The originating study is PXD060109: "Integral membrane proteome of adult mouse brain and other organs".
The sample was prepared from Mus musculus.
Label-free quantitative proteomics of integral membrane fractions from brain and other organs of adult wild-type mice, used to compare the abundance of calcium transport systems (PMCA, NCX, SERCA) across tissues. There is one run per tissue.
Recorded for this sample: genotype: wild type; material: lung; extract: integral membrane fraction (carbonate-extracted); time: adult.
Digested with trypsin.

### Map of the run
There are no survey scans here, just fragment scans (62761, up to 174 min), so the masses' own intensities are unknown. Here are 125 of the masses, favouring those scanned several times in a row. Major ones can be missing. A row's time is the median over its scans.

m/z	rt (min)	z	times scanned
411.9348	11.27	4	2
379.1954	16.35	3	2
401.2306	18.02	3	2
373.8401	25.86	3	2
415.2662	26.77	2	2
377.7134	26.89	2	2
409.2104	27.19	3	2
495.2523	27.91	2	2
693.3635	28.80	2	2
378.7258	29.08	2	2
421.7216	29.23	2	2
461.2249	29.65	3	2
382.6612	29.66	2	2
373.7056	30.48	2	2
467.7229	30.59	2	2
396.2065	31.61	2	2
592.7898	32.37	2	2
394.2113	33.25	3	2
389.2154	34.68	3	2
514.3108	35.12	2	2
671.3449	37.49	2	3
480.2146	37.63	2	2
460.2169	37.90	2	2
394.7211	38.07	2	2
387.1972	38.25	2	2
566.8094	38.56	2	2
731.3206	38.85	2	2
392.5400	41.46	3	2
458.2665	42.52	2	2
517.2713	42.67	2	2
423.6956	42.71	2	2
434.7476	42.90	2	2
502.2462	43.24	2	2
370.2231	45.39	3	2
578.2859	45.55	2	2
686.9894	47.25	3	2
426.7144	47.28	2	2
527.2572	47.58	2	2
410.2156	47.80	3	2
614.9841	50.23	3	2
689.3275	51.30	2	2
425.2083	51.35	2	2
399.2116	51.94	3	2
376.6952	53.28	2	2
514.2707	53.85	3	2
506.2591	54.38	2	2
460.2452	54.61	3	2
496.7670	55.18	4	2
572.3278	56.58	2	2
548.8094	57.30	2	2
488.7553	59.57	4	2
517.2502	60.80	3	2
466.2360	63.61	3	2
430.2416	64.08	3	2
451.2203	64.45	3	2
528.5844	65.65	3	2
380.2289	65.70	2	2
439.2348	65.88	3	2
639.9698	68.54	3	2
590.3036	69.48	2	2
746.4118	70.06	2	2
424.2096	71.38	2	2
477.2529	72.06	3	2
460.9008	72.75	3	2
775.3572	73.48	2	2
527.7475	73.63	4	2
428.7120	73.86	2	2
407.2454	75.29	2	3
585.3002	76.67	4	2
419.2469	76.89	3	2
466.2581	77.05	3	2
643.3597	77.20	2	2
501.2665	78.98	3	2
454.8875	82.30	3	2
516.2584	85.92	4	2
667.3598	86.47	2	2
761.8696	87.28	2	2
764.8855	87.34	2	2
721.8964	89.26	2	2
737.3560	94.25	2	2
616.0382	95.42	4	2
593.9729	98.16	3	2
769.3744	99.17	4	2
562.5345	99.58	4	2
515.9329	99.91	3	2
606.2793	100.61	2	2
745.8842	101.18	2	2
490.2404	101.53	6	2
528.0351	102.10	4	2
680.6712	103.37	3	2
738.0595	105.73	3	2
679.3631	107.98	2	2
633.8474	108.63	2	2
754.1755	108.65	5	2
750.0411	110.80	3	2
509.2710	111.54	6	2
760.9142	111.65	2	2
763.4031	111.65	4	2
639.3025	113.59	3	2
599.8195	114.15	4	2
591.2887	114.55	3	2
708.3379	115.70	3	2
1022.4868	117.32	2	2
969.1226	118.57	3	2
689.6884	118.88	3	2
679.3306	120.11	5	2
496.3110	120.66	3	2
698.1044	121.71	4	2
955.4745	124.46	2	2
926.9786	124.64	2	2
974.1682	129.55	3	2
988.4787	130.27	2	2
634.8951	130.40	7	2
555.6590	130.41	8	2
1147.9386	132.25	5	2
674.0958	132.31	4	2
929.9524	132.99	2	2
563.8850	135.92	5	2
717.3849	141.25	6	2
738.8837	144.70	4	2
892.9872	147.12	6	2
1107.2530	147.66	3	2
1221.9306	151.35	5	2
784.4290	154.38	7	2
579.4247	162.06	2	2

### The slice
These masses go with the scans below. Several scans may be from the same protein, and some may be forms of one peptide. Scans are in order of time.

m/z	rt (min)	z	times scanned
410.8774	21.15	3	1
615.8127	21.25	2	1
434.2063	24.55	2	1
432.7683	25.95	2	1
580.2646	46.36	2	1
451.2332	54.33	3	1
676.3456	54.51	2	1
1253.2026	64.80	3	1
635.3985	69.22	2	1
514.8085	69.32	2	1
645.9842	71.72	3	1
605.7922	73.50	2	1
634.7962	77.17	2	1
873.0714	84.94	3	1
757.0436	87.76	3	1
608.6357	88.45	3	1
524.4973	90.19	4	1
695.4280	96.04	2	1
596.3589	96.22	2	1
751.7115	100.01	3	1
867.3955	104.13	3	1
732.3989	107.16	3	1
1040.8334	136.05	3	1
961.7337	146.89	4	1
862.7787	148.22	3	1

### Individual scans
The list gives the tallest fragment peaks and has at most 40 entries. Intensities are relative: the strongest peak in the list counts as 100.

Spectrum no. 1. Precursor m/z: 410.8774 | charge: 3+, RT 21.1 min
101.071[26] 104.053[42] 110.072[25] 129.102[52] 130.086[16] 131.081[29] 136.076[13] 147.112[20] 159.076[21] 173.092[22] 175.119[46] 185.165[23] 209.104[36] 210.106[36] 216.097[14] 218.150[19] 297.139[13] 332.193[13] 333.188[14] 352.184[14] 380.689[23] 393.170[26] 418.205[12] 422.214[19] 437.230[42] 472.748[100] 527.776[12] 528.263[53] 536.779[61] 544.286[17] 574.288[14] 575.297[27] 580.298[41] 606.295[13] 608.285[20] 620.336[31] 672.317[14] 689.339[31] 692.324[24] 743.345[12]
Labelled peaks: {"y1 +R": 175.119, "y6++": 380.689, "y7++ +L": 437.230, "y8++ +A": 472.748, "y9++ +Q": 536.779, "y10++ +S": 580.298, "b2 +AS": 159.076, "y6-NH3": 743.345, "y9-H2O++": 527.776, "y9-NH3++": 528.263, "a2": 131.081, "internal SQ": 216.097, "immonium Q": 101.071}
Putative peptide: ASQALNERGER [very high]

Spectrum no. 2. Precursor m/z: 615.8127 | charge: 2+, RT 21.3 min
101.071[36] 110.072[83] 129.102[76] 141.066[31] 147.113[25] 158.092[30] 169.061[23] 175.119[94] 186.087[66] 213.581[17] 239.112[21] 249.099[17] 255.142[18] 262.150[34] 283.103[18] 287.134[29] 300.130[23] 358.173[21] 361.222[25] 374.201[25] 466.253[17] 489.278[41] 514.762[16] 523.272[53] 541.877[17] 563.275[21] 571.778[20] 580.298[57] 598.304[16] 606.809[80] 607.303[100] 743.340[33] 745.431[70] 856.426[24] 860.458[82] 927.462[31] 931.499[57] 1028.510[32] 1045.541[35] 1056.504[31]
Labelled peaks: {"y1 +R": 175.119, "y10++": 580.298, "b3 +ASQ": 287.134, "b4 +A": 358.173, "b9": 927.462, "b10 +E": 1056.504, "y1-NH3": 158.092, "y6-NH3": 743.340, "y7-NH3": 856.426, "y10-NH3++": 571.778, "b2-H2O": 141.066, "a10": 1028.510, "p-H2O++": 606.809, "p-NH3++": 607.303, "immonium Q": 101.071}
Putative peptide: ASQALNERGER [very high]

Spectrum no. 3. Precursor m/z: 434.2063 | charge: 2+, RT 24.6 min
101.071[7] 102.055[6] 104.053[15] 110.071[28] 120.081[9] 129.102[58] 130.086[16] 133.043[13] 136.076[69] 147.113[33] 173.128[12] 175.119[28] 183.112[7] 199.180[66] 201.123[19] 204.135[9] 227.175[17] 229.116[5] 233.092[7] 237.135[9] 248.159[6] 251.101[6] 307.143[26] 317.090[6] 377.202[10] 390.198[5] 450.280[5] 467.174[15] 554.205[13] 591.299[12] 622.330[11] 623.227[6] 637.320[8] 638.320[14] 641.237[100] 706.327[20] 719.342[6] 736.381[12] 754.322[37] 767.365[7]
Labelled peaks: {"y1 +K": 147.113, "y2 +C(+57.02)": 307.143, "y3 +C(+57.02)": 467.174, "y4 +S": 554.205, "y5 +S": 641.237, "y6 +L": 754.322, "b2 +LL": 227.175, "y1-H2O": 129.102, "y1-NH3": 130.086, "y5-H2O": 623.227, "a2": 199.180, "internal LS-CO": 173.128, "internal LS-H2O": 183.112, "internal LS": 201.123, "immonium C(cam)": 133.043}
Putative peptide: LLSSC(+57.02)C(+57.02)K [low]; ILSSC(+57.02)C(+57.02)K [low]
The I/L forms fit the peaks equally well.

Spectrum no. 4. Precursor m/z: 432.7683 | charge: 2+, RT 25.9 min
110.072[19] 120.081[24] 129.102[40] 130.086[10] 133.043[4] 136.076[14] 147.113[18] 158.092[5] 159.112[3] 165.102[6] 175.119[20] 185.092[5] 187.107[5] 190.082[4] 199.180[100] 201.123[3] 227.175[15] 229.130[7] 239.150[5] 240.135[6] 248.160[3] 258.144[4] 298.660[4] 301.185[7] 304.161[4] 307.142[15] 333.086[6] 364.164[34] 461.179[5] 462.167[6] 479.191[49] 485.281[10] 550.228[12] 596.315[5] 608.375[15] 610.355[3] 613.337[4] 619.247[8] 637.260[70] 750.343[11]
Labelled peaks: {"y1 +K": 147.113, "y3 +PG": 301.185, "y6 +PPL": 608.375, "y1-H2O": 129.102, "y1-NH3": 130.086, "y2-NH3": 187.107, "b2-H2O": 239.150, "b2-NH3": 240.135}
Putative peptide: KQPPLPGK [high]

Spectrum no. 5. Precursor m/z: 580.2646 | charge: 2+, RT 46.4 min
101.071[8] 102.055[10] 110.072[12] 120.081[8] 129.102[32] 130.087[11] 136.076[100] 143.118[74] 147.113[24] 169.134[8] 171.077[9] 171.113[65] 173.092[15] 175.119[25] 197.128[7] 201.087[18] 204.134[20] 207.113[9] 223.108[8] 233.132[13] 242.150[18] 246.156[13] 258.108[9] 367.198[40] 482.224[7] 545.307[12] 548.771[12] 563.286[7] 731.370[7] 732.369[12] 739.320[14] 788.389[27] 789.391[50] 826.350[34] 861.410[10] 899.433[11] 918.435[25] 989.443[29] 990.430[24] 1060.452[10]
Labelled peaks: {"y1 +K": 147.113, "y6": 739.320, "y7 +S": 826.350, "y9 +AY": 1060.452, "b2 +VA": 171.113, "y1-H2O": 129.102, "y1-NH3": 130.087, "a2": 143.118, "immonium F": 120.081, "immonium Y": 136.076}
Putative peptide: VAYSC(+57.02)NNGFK [very high]
Probably co-isolated: GLAEGGEAVEAR (2+), giving y1 175.119, b3 242.150, y2 246.156, y5 545.307, y7 731.370, y8 788.389

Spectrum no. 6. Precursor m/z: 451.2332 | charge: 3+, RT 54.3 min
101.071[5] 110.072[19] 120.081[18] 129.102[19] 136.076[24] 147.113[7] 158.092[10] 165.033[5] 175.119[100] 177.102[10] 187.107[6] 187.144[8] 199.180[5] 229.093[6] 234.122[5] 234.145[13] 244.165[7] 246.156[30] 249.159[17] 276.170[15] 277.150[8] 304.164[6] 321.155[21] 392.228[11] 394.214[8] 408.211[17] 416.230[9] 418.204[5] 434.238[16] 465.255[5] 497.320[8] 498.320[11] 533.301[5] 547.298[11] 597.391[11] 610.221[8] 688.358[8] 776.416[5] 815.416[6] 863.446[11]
Labelled peaks: {"y1 +K": 147.113, "y2 +S": 234.145, "y7": 776.416, "y8 +S": 863.446, "y1-H2O": 129.102, "y6-NH3": 688.358, "immonium F": 120.081}
Putative peptide: INNFSADIKDSK [high]

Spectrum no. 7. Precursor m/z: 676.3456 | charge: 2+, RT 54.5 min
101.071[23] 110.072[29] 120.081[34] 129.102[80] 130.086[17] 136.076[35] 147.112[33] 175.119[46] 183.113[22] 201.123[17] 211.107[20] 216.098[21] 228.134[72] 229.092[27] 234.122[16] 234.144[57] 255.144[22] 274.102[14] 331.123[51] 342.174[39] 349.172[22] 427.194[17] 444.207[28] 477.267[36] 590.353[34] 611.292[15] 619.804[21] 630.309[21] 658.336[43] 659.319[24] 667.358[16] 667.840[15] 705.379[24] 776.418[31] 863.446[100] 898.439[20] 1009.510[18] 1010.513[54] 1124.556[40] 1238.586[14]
The same neutral mass as scan 6, in a different charge state and at about the same time. Shared peaks include that scan's y1, y2, y7 and y8.
Labelled peaks: {"y1 +K": 147.112, "y2 +S": 234.144, "y3 +D": 349.172, "y4 +K": 477.267, "y5 +I": 590.353, "y6 +D": 705.379, "y7 +A": 776.418, "y8 +S": 863.446, "y9 +F": 1010.513, "y10 +N": 1124.556, "y11++ +N": 619.804, "b2 +IN": 228.134, "b3 +N": 342.174, "y1-H2O": 129.102, "y1-NH3": 130.086, "y11-NH3++": 611.292, "b2-NH3": 211.107, "internal NN": 229.092, "internal SAD": 274.102, "immonium F": 120.081}
Putative peptide: INNFSADIKDSK [very high]

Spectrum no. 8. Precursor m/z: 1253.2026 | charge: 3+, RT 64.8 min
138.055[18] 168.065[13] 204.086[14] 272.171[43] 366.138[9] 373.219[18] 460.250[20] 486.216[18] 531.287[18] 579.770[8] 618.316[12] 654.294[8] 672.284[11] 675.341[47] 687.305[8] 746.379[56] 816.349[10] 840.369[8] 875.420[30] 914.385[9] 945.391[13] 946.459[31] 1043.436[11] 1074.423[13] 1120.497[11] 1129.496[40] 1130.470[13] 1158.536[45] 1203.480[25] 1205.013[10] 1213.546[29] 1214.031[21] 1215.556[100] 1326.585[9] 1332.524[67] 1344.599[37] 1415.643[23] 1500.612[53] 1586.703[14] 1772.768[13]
Labelled peaks: {"y2 +PR": 272.171, "y3 +T": 373.219, "y4 +S": 460.250, "y5 +A": 531.287, "y6 +S": 618.316, "y7 +G": 675.341, "y8 +A": 746.379, "y9 +E": 875.420, "y10 +A": 946.459, "y12 +PD": 1158.536, "y12++": 579.770, "y13 +G": 1215.556, "y14 +E": 1344.599, "y15 +A": 1415.643, "y17 +GN": 1586.703, "y19 +GE": 1772.768, "y24++": 1129.496, "y26++ +PA": 1213.546, "b5": 687.305, "b6 +E": 816.349, "b7 +E": 945.391, "b8 +E": 1074.423, "b9 +E": 1203.480, "b10 +E": 1332.524, "b12 +PA": 1500.612, "y14-H2O": 1326.585, "y24-H2O++": 1120.497, "y26-NH3++": 1205.013, "internal PTSAE": 486.216}
Putative peptide: KWENEEEEEEPAPTSAEGEGNAEGPDAEAGSASTPR [very high]

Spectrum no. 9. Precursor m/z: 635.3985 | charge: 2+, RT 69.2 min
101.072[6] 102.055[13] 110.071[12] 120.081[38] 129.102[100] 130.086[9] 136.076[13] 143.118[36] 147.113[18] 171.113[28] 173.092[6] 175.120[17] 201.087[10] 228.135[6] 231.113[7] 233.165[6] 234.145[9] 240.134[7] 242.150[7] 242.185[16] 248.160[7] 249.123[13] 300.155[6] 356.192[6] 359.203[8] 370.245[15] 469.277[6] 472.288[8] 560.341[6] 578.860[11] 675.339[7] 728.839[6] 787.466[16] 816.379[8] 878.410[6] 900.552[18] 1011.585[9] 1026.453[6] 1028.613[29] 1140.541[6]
Labelled peaks: {"y1 +K": 147.113, "y2 +T": 248.160, "y5 +QLA": 560.341, "y7 +NI": 787.466, "y8 +I": 900.552, "y9 +Q": 1028.613, "y10++ +K": 578.860, "b2 +LK": 242.185, "b3 +Q": 370.245, "y1-H2O": 129.102, "y1-NH3": 130.086, "y9-NH3": 1011.585, "internal QIN": 356.192, "internal QINI": 469.277, "immonium Q": 101.072}
Putative peptide: LKQINIQLATK [very high]

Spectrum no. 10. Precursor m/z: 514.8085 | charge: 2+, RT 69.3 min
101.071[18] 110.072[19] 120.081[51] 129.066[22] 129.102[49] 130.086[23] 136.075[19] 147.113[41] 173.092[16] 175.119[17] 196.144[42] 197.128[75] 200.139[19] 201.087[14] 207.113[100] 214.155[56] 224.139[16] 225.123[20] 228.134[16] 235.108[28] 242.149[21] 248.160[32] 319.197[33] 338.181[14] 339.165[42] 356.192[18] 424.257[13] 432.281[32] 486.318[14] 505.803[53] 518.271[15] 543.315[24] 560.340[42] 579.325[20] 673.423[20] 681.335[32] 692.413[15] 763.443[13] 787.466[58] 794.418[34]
Against scan 9, the neutral mass is about 241.18 Da lighter. The peaks in common include that scan's y1, y2, y5 and y7.
Labelled peaks: {"y1 +K": 147.113, "y2 +T": 248.160, "y3 +A": 319.197, "y4 +L": 432.281, "y5 +Q": 560.340, "y6 +I": 673.423, "y7 +N": 787.466, "b2 +QI": 242.149, "b3 +N": 356.192, "y1-H2O": 129.102, "y1-NH3": 130.086, "y5-NH3": 543.315, "b2-H2O": 224.139, "b2-NH3": 225.123, "b3-H2O": 338.181, "b3-NH3": 339.165, "b5-H2O": 579.325, "b6-H2O": 692.413, "b7-H2O": 763.443, "a1": 101.071, "a2": 214.155, "p-H2O++": 505.803, "internal AT": 173.092, "internal IN-CO": 200.139, "internal IN": 228.134}
Putative peptide: QINIQLATK [very high]

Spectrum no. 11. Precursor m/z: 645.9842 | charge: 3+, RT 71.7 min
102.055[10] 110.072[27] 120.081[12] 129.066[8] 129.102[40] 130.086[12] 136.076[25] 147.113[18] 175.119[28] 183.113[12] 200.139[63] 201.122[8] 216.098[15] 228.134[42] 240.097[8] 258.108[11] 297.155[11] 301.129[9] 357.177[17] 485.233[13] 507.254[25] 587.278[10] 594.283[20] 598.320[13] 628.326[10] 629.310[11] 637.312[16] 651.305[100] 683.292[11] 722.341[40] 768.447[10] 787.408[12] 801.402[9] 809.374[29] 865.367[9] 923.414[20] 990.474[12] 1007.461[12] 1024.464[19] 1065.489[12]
Labelled peaks: {"y1 +R": 175.119, "y5": 507.254, "y6 +S": 594.283, "y7 +G": 651.305, "y8 +A": 722.341, "y9 +S": 809.374, "y10 +N": 923.414, "y11 +T": 1024.464, "b2 +NL": 228.134, "b3 +E": 357.177, "b4 +Q": 485.233, "b5 +L": 598.320, "a2": 200.139, "internal AG": 129.066, "internal TV-H2O": 183.113, "internal TV": 201.122, "internal TN": 216.098, "internal EQ-H2O": 240.097, "internal EQ": 258.108, "immonium E": 102.055}
Putative peptide: NLEQLGGTVTNSAGSGTSSR [very high]

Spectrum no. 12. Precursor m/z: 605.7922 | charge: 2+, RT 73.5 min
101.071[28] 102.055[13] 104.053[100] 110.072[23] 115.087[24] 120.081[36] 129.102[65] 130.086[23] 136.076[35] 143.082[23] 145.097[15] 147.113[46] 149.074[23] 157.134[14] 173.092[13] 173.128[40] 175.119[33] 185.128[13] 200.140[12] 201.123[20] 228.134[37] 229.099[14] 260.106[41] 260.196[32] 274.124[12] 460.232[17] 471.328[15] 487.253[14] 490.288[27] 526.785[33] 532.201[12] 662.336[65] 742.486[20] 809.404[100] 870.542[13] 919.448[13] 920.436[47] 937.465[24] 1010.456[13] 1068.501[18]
Labelled peaks: {"y1 +K": 147.113, "y2 +I": 260.196, "y4 +TE": 490.288, "y6 +GD": 662.336, "y7 +F": 809.404, "y8 +Q": 937.465, "y9 +M": 1068.501, "b2 +AA": 143.082, "b3 +M": 274.124, "y1-H2O": 129.102, "y1-NH3": 130.086, "y8-H2O": 919.448, "y8-NH3": 920.436, "y8-H2O++": 460.232, "a2": 115.087, "internal MQ": 260.106, "immonium Q": 101.071, "immonium E": 102.055, "immonium M": 104.053, "immonium F": 120.081}
Putative peptide: AAMQFGDTEIK [very high]

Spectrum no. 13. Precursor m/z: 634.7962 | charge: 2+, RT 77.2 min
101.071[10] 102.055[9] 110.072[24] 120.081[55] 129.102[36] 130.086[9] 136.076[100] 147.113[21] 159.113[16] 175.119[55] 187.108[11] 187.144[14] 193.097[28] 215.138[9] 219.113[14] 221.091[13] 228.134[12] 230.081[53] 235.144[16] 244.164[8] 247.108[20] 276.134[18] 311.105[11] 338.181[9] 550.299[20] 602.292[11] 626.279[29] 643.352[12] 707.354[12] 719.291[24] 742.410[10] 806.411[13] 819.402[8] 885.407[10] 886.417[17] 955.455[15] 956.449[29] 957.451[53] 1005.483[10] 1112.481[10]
Labelled peaks: {"y1 +R": 175.119, "y4 +VFE": 550.299, "y8": 1112.481, "b5": 719.291, "p-NH3++": 626.279, "immonium E": 102.055, "immonium F": 120.081}
Putative peptide: RWC(+57.02)TDVFER [high]

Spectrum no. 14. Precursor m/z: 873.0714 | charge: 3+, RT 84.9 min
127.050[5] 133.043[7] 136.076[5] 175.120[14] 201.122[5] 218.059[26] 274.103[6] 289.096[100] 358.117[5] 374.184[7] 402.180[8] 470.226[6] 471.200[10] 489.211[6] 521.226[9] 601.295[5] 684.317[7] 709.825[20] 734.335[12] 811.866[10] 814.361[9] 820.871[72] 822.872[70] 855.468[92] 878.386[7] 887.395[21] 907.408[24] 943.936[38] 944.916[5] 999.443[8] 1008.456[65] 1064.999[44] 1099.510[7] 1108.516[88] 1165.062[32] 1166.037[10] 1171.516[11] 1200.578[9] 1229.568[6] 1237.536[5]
Labelled peaks: {"y1 +R": 175.120, "y11++": 601.295, "y13++ +GC(+57.02)": 709.825, "y15++ +PE": 822.872, "y16++ +E": 887.395, "y17++ +L": 943.936, "y18++ +E": 1008.456, "y19++ +L": 1064.999, "y20++ +S": 1108.516, "y21++ +L": 1165.062, "y22++ +A": 1200.578, "b2 +C(+57.02)G": 218.059, "b3 +A": 289.096, "b4 +L": 402.180, "b5 +S": 489.211, "y15-NH3++": 814.361, "y16-H2O++": 878.386, "y18-H2O++": 999.443, "y20-H2O++": 1099.510, "b5-H2O": 471.200, "a1": 133.043, "a4": 374.184, "internal LS": 201.122}
Putative peptide: C(+57.02)GALSLELEPEGC(+57.02)PENTGTSPSRR [high]

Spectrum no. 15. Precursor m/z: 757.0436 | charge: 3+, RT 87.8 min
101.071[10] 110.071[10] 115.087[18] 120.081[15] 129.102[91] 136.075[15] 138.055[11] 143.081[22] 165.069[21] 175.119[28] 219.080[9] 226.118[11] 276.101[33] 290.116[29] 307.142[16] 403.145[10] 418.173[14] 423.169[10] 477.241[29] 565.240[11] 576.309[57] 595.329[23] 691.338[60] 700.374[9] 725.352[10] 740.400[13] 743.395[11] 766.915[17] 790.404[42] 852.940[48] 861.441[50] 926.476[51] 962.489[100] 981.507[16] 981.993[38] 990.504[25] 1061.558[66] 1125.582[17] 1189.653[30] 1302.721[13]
Labelled peaks: {"y1 +R": 175.119, "y4 +STN": 477.241, "y5 +V": 576.309, "y6 +D": 691.338, "y7 +V": 790.404, "y8 +A": 861.441, "y9 +T": 962.489, "y10 +V": 1061.558, "y11 +K": 1189.653, "y11++": 595.329, "y14++ +TEI": 766.915, "y16++ +GD": 852.940, "y17++ +F": 926.476, "y18++ +Q": 990.504, "b2 +AA": 143.081, "b3 +M(+15.99)": 290.116, "b4 +Q": 418.173, "b5 +F": 565.240, "y18-H2O++": 981.507, "b3-CH4SO": 226.118, "a2": 115.087, "internal AM(+15.99)": 219.080, "internal M(+15.99)Q": 276.101, "internal GDTE": 403.145, "internal M(+15.99)QF": 423.169, "immonium Q": 101.071, "immonium F": 120.081}
Putative peptide: AAM(+15.99)QFGDTEIKVTAVDVSTNR [very high]

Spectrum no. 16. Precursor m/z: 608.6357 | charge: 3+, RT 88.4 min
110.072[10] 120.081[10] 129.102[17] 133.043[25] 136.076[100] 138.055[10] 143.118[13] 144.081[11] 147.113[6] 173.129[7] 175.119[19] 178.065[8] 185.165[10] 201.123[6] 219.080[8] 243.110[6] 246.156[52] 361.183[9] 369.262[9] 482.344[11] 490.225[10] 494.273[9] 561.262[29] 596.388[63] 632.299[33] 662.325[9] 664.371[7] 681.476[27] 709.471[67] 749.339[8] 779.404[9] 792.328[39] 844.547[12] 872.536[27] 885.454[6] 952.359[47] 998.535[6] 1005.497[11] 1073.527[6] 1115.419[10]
Labelled peaks: {"y1 +R": 175.119, "y2 +A": 246.156, "y3 +D": 361.183, "y4 +E": 490.225, "y5 +A": 561.262, "y6 +A": 632.299, "y7 +C(+57.02)": 792.328, "y8 +C(+57.02)": 952.359, "y9 +Y": 1115.419, "b3 +RVL": 369.262, "b4 +I": 482.344, "b5 +N": 596.388, "b6 +L": 709.471, "b7 +Y": 872.536, "b2-NH3++": 120.081, "a6": 681.476, "immonium C(cam)": 133.043, "immonium Y": 136.076}
Putative peptide: RVLINLYC(+57.02)C(+57.02)AAEDAR [very high]

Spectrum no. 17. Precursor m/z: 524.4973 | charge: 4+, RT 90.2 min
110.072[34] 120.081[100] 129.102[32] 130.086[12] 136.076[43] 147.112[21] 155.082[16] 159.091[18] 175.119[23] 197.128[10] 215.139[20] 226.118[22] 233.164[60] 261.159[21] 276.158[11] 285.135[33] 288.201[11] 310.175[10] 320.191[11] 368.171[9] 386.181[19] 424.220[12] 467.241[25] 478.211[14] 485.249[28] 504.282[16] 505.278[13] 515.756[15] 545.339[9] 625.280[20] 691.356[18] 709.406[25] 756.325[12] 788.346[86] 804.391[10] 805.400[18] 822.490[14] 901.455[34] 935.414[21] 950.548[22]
Labelled peaks: {"y1 +K": 147.112, "y2 +Y": 310.175, "y3 +N": 424.220, "y12++": 756.325, "b2 +HF": 285.135, "b3 +T": 386.181, "b4 +V": 485.249, "y1-H2O": 129.102, "y1-NH3": 130.086, "y4-H2O": 505.278, "b3-H2O": 368.171, "b4-H2O": 467.241, "immonium H": 110.072, "immonium F": 120.081, "immonium Y": 136.076, "immonium W": 159.091}
Putative peptide: HFTVVGDDYHTWNVNYK [high]

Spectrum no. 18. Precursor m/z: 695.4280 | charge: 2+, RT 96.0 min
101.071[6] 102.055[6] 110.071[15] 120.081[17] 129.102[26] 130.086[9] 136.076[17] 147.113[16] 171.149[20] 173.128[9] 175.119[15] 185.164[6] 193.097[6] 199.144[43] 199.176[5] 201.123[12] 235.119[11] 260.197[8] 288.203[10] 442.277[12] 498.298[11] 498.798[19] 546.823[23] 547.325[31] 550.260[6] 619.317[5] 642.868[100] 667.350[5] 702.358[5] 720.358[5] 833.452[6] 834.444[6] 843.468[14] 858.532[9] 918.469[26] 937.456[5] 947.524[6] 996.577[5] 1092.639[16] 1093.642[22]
Labelled peaks: {"y1 +K": 147.113, "y2 +L": 260.197, "y8": 858.532, "y9++ +H": 498.298, "y10 +P": 1092.639, "y10++": 546.823, "b2 +VV": 199.144, "y1-H2O": 129.102, "y1-NH3": 130.086, "a2": 171.149, "internal PHDVGL": 619.317, "immonium H": 110.071, "y10++ M+1": 547.325}
Putative peptide: VVVPHDVGLTILK [very high]

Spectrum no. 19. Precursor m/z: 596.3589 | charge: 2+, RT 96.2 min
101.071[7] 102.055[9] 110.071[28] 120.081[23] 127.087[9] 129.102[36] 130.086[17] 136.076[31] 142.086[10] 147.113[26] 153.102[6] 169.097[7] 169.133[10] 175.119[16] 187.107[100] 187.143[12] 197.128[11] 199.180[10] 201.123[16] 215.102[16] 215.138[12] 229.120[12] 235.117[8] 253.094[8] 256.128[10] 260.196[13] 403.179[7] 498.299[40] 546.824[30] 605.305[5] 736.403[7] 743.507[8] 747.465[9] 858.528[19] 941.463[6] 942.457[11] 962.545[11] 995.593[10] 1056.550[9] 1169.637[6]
Against scan 18, this peptide measures about 198.14 Da lighter. Recurring here: scan 18's y1, y2, y8, y9++ and y10++.
Labelled peaks: {"y1 +K": 147.113, "y2 +L": 260.196, "y7": 743.507, "y8 +D": 858.528, "y9 +H": 995.593, "y9++": 498.299, "y10++ +P": 546.824, "b2 +VP": 197.128, "b6": 605.305, "y1-H2O": 129.102, "y1-NH3": 130.086, "a2": 169.133, "immonium H": 110.071}
Putative peptide: VPHDVGLTILK [very high]

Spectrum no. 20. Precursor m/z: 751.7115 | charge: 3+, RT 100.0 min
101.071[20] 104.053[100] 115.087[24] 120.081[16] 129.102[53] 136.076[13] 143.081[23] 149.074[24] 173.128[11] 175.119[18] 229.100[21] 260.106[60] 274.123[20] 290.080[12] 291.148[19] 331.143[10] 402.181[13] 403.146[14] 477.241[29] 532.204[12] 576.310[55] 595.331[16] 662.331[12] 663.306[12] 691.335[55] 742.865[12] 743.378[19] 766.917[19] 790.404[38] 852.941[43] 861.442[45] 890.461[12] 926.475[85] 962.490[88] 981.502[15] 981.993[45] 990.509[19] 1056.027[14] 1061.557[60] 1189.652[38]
Against scan 15, the neutral mass is about 16.00 Da lighter. Recurring here: scan 15's y9, y10, y11, y11++, y14++, y16++, y17++ and y18++. Moved by the same mass: that scan's b3 to 274.123, b4 to 402.181.
Labelled peaks: {"y1 +R": 175.119, "y4 +STN": 477.241, "y5 +V": 576.310, "y6 +D": 691.335, "y7 +V": 790.404, "y8 +A": 861.442, "y9 +T": 962.490, "y10 +V": 1061.557, "y11 +K": 1189.652, "y11++": 595.331, "y14++ +TEI": 766.917, "y16++ +GD": 852.941, "y17++ +F": 926.475, "y18++ +Q": 990.509, "y19++ +M": 1056.027, "b2 +AA": 143.081, "b3 +M": 274.123, "b4 +Q": 402.181, "y18-H2O++": 981.502, "y18-NH3++": 981.993, "a2": 115.087, "internal MQ": 260.106, "internal AMQ": 331.143, "internal GDTE": 403.146, "immonium Q": 101.071, "immonium M": 104.053, "immonium F": 120.081}
Putative peptide: AAMQFGDTEIKVTAVDVSTNR [very high]

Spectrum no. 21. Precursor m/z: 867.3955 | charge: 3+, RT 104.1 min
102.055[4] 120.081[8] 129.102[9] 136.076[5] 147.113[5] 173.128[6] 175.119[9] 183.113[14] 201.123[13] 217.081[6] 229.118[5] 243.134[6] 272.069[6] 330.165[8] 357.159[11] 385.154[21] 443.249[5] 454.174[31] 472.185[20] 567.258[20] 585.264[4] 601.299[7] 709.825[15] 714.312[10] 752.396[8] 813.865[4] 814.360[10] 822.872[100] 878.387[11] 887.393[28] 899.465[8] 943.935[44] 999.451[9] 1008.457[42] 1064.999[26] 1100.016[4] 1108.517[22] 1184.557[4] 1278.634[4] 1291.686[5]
Labelled peaks: {"y1 +R": 175.119, "y11++": 601.299, "y13++ +GC(+57.02)": 709.825, "y15++ +PE": 822.872, "y16++ +E": 887.393, "y17++ +L": 943.935, "y18++ +E": 1008.457, "y19++ +L": 1064.999, "y20++ +S": 1108.517, "b3 +C(+39.99)GA": 272.069, "b4 +L": 385.154, "b5 +S": 472.185, "b6 +L": 585.264, "b7 +E": 714.312, "y11-NH3": 1184.557, "y15-H2O++": 813.865, "y15-NH3++": 814.360, "y16-H2O++": 878.387, "y18-H2O++": 999.451, "b5-H2O": 454.174, "b6-H2O": 567.258, "a4": 357.159, "internal LS-CO": 173.128, "internal LS-H2O": 183.113, "internal LS": 201.123, "internal LE": 243.134, "internal SLE": 330.165, "internal LSLE": 443.249, "immonium E": 102.055}
Putative peptide: C(+39.99)GALSLELEPEGC(+57.02)PENTGTSPSRR [low]

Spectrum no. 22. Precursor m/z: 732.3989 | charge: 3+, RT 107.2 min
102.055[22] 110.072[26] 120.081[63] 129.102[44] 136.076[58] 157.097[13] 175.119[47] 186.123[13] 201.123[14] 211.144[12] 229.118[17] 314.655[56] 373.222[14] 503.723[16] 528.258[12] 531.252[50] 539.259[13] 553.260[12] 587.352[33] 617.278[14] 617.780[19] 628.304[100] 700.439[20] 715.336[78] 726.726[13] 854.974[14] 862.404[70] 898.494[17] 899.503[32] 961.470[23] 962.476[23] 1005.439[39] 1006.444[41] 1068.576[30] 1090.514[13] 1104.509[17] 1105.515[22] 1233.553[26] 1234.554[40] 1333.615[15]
Labelled peaks: {"y1 +R": 175.119, "y3 +PT": 373.222, "y5 +LT": 587.352, "y6 +I": 700.439, "y10": 1068.576, "y15++": 854.974, "p-NH3+++": 726.726, "immonium E": 102.055, "immonium H": 110.072}
Putative peptide: ATEGKWEVLIGSSHILTPTR [high]
Probably co-isolated: YGGLHFSDQVEVFSPPGSDR (3+), giving b5 528.258, y5 531.252, y6 628.304, y7 715.336, y8 862.404, y9 961.470, b9 1005.439, y10 1090.514, b10 1104.509, b11 1233.553

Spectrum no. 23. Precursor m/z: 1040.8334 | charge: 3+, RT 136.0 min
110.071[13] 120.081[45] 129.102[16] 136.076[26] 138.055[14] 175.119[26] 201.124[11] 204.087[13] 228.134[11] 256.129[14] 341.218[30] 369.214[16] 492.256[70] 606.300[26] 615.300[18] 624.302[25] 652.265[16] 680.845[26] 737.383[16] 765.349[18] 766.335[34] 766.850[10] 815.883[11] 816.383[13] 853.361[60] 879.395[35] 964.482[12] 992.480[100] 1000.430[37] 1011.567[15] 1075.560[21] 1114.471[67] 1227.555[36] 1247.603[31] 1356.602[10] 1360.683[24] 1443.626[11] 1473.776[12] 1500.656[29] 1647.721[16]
Labelled peaks: {"y1 +R": 175.119, "y4 +PGY": 492.256, "y5 +N": 606.300, "y6 +C(+57.02)": 766.335, "y7 +S": 853.361, "y8 +F": 1000.430, "y9 +N": 1114.471, "y10 +I": 1227.555, "y11 +E": 1356.602, "y12 +S": 1443.626, "y13 +G": 1500.656, "y14 +F": 1647.721, "b6": 652.265, "b7 +I": 765.349, "b8 +N": 879.395, "b9 +I": 992.480, "b12 +PTG": 1247.603, "b12++": 624.302, "b13 +I": 1360.683, "b13++": 680.845, "b14 +L": 1473.776, "b14++": 737.383, "b12-H2O++": 615.300, "a2": 201.124, "a9": 964.482, "internal IN": 228.134, "internal PTG": 256.129, "internal INI": 341.218, "internal IPTG": 369.214, "immonium H": 110.071, "immonium F": 120.081, "immonium Y": 136.076}
Putative peptide: DLDNGHINIPTGILFGSEINFSC(+57.02)NPGYR [very high]

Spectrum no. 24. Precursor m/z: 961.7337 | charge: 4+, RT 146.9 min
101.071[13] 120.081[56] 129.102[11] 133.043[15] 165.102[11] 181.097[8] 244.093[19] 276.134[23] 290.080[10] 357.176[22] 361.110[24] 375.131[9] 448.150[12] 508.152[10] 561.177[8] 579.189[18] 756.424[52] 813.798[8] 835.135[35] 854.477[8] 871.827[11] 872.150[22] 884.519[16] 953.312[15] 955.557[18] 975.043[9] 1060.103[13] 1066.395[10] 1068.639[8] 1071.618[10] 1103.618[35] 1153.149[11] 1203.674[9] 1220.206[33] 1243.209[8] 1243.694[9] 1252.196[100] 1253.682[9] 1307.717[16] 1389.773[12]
Labelled peaks: {"y7": 756.424, "y8 +K": 884.519, "y9 +A": 955.557, "y10 +L": 1068.639, "y15++": 854.477, "y17++ +IQ": 975.043, "y19++ +GI": 1060.103, "y20++ +S": 1103.618, "y21++ +V": 1153.149, "y22++ +T": 1203.674, "y23++ +P": 1252.196, "y23+++": 835.135, "y25++ +FQ": 1389.773, "b4": 508.152, "b5 +A": 579.189, "b8 +MNE": 953.312, "b9 +L": 1066.395, "y1-H2O": 129.102, "y20-CH4SO++": 1071.618, "y23-CH4SO++": 1220.206, "y23-NH3++": 1243.694, "y24-NH3++": 1307.717, "b5-H2O": 561.177, "internal NE": 244.093, "internal FQ": 276.134, "internal C(+57.02)E": 290.080, "internal NEL": 357.176, "internal MNE": 375.131, "internal SC(+57.02)EA": 448.150, "immonium Q": 101.071, "immonium F": 120.081, "immonium C(cam)": 133.043}
Putative peptide: MSC(+57.02)EAMNELFQPTVSGIIQHIEM(+15.99)LLAKPEVQGVK [high]

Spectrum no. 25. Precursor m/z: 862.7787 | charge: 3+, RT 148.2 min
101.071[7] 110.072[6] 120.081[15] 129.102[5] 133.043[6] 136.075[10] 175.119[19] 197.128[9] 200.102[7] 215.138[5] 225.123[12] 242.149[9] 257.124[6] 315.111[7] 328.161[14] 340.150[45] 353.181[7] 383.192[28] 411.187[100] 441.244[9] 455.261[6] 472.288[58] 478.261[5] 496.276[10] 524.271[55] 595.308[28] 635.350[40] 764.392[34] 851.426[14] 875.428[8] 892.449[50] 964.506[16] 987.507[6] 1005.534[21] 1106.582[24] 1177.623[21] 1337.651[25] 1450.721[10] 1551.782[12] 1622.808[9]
Labelled peaks: {"y1 +R": 175.119, "y4 +PSI": 472.288, "y5 +Y": 635.350, "y6 +E": 764.392, "y7 +Q": 892.449, "y8 +L": 1005.534, "y9 +T": 1106.582, "y10 +A": 1177.623, "y11 +C(+57.02)": 1337.651, "y13 +TL": 1551.782, "y14 +A": 1622.808, "b2 +(-17.03)-QL": 225.123, "b3 +D": 340.150, "b4 +A": 411.187, "b5 +L": 524.271, "b6 +A": 595.308, "b8 +QQ": 851.426, "b9 +I": 964.506, "y4-NH3": 455.261, "y7-NH3": 875.428, "a2": 197.128, "a4": 383.192, "a5": 496.276, "internal AQ": 200.102, "internal TL": 215.138, "internal QI": 242.149, "internal QQ": 257.124, "internal AQQ": 328.161, "internal LAQQ": 441.244, "immonium Q": 101.071, "immonium C(cam)": 133.043, "immonium Y": 136.075}
Putative peptide: (-17.03)-QLDALAQQIATLC(+57.02)ATLQEYPSIR [very high]

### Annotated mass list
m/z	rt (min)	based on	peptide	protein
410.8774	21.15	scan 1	ASQALNERGER	Stxbp6
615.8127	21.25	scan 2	ASQALNERGER	Stxbp6
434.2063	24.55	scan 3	LLSSC(+57.02)C(+57.02)K (I or L uncertain)	Stxbp2 (or a close relative)
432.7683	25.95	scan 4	KQPPLPGK	Cd55
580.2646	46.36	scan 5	VAYSC(+57.02)NNGFK	Cd55 (or a close relative)
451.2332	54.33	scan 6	INNFSADIKDSK	Pls3
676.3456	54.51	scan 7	INNFSADIKDSK	Pls3
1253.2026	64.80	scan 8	KWENEEEEEEPAPTSAEGEGNAEGPDAEAGSASTPR	Hvcn1
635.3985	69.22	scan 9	LKQINIQLATK	Hvcn1
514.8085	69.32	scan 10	QINIQLATK	Hvcn1
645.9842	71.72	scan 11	NLEQLGGTVTNSAGSGTSSR	Stxbp2
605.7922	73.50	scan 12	AAMQFGDTEIK	Hspa12b
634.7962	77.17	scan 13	RWC(+57.02)TDVFER	Hspa12b
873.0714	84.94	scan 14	C(+57.02)GALSLELEPEGC(+57.02)PENTGTSPSRR	Hspa12b
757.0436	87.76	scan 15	AAM(+15.99)QFGDTEIKVTAVDVSTNR	Hspa12b
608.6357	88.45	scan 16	RVLINLYC(+57.02)C(+57.02)AAEDAR	Hspa12b
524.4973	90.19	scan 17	HFTVVGDDYHTWNVNYK	Hvcn1
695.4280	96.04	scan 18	VVVPHDVGLTILK	Hspa12b
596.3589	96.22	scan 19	VPHDVGLTILK	Hspa12b
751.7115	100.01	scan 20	AAMQFGDTEIKVTAVDVSTNR	Hspa12b
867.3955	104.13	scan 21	C(+39.99)GALSLELEPEGC(+57.02)PENTGTSPSRR (only a guess)	Hspa12b, if the peptide is right
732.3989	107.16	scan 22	ATEGKWEVLIGSSHILTPTR	Stxbp2
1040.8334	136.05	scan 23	DLDNGHINIPTGILFGSEINFSC(+57.02)NPGYR	Cd55 (or a close relative)
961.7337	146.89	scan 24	MSC(+57.02)EAMNELFQPTVSGIIQHIEM(+15.99)LLAKPEVQGVK	Hspa12b
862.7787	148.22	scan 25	(-17.03)-QLDALAQQIATLC(+57.02)ATLQEYPSIR	Stxbp2

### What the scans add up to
- Scans 3, 11, 22 and 25: 4 peptides of Syntaxin-binding protein 2 (Stxbp2, Q64324). These scans cover residues 40-46, 168-190, 440-459 and 556-575 of its 593 residues. 1 of the peptides could also come from a close relative.
- Scans 4, 5 and 23: 3 peptides of Complement decay-accelerating factor, GPI-anchored (Cd55, Q61475). These scans cover residues 61-70, 135-142 and 168-195 of its 390 residues. 2 of the peptides could also come from a close relative.
- Scans 8, 9, 10 and 17: 4 peptides of Voltage-gated hydrogen channel 1 (Hvcn1, Q3U2S8). These scans cover residues 27-79 and 227-237 of its 269 residues.
- Scans 12, 13, 14, 15, 16, 18, 19, 20 and 24: 8 peptides of Heat shock 70 kDa protein 12B (Hspa12b, Q9CZJ2). These scans cover residues 448-481, 510-522, 568-576, 603-617, 627-650 and 654-674 of its 685 residues. Scan 21 may belong here too.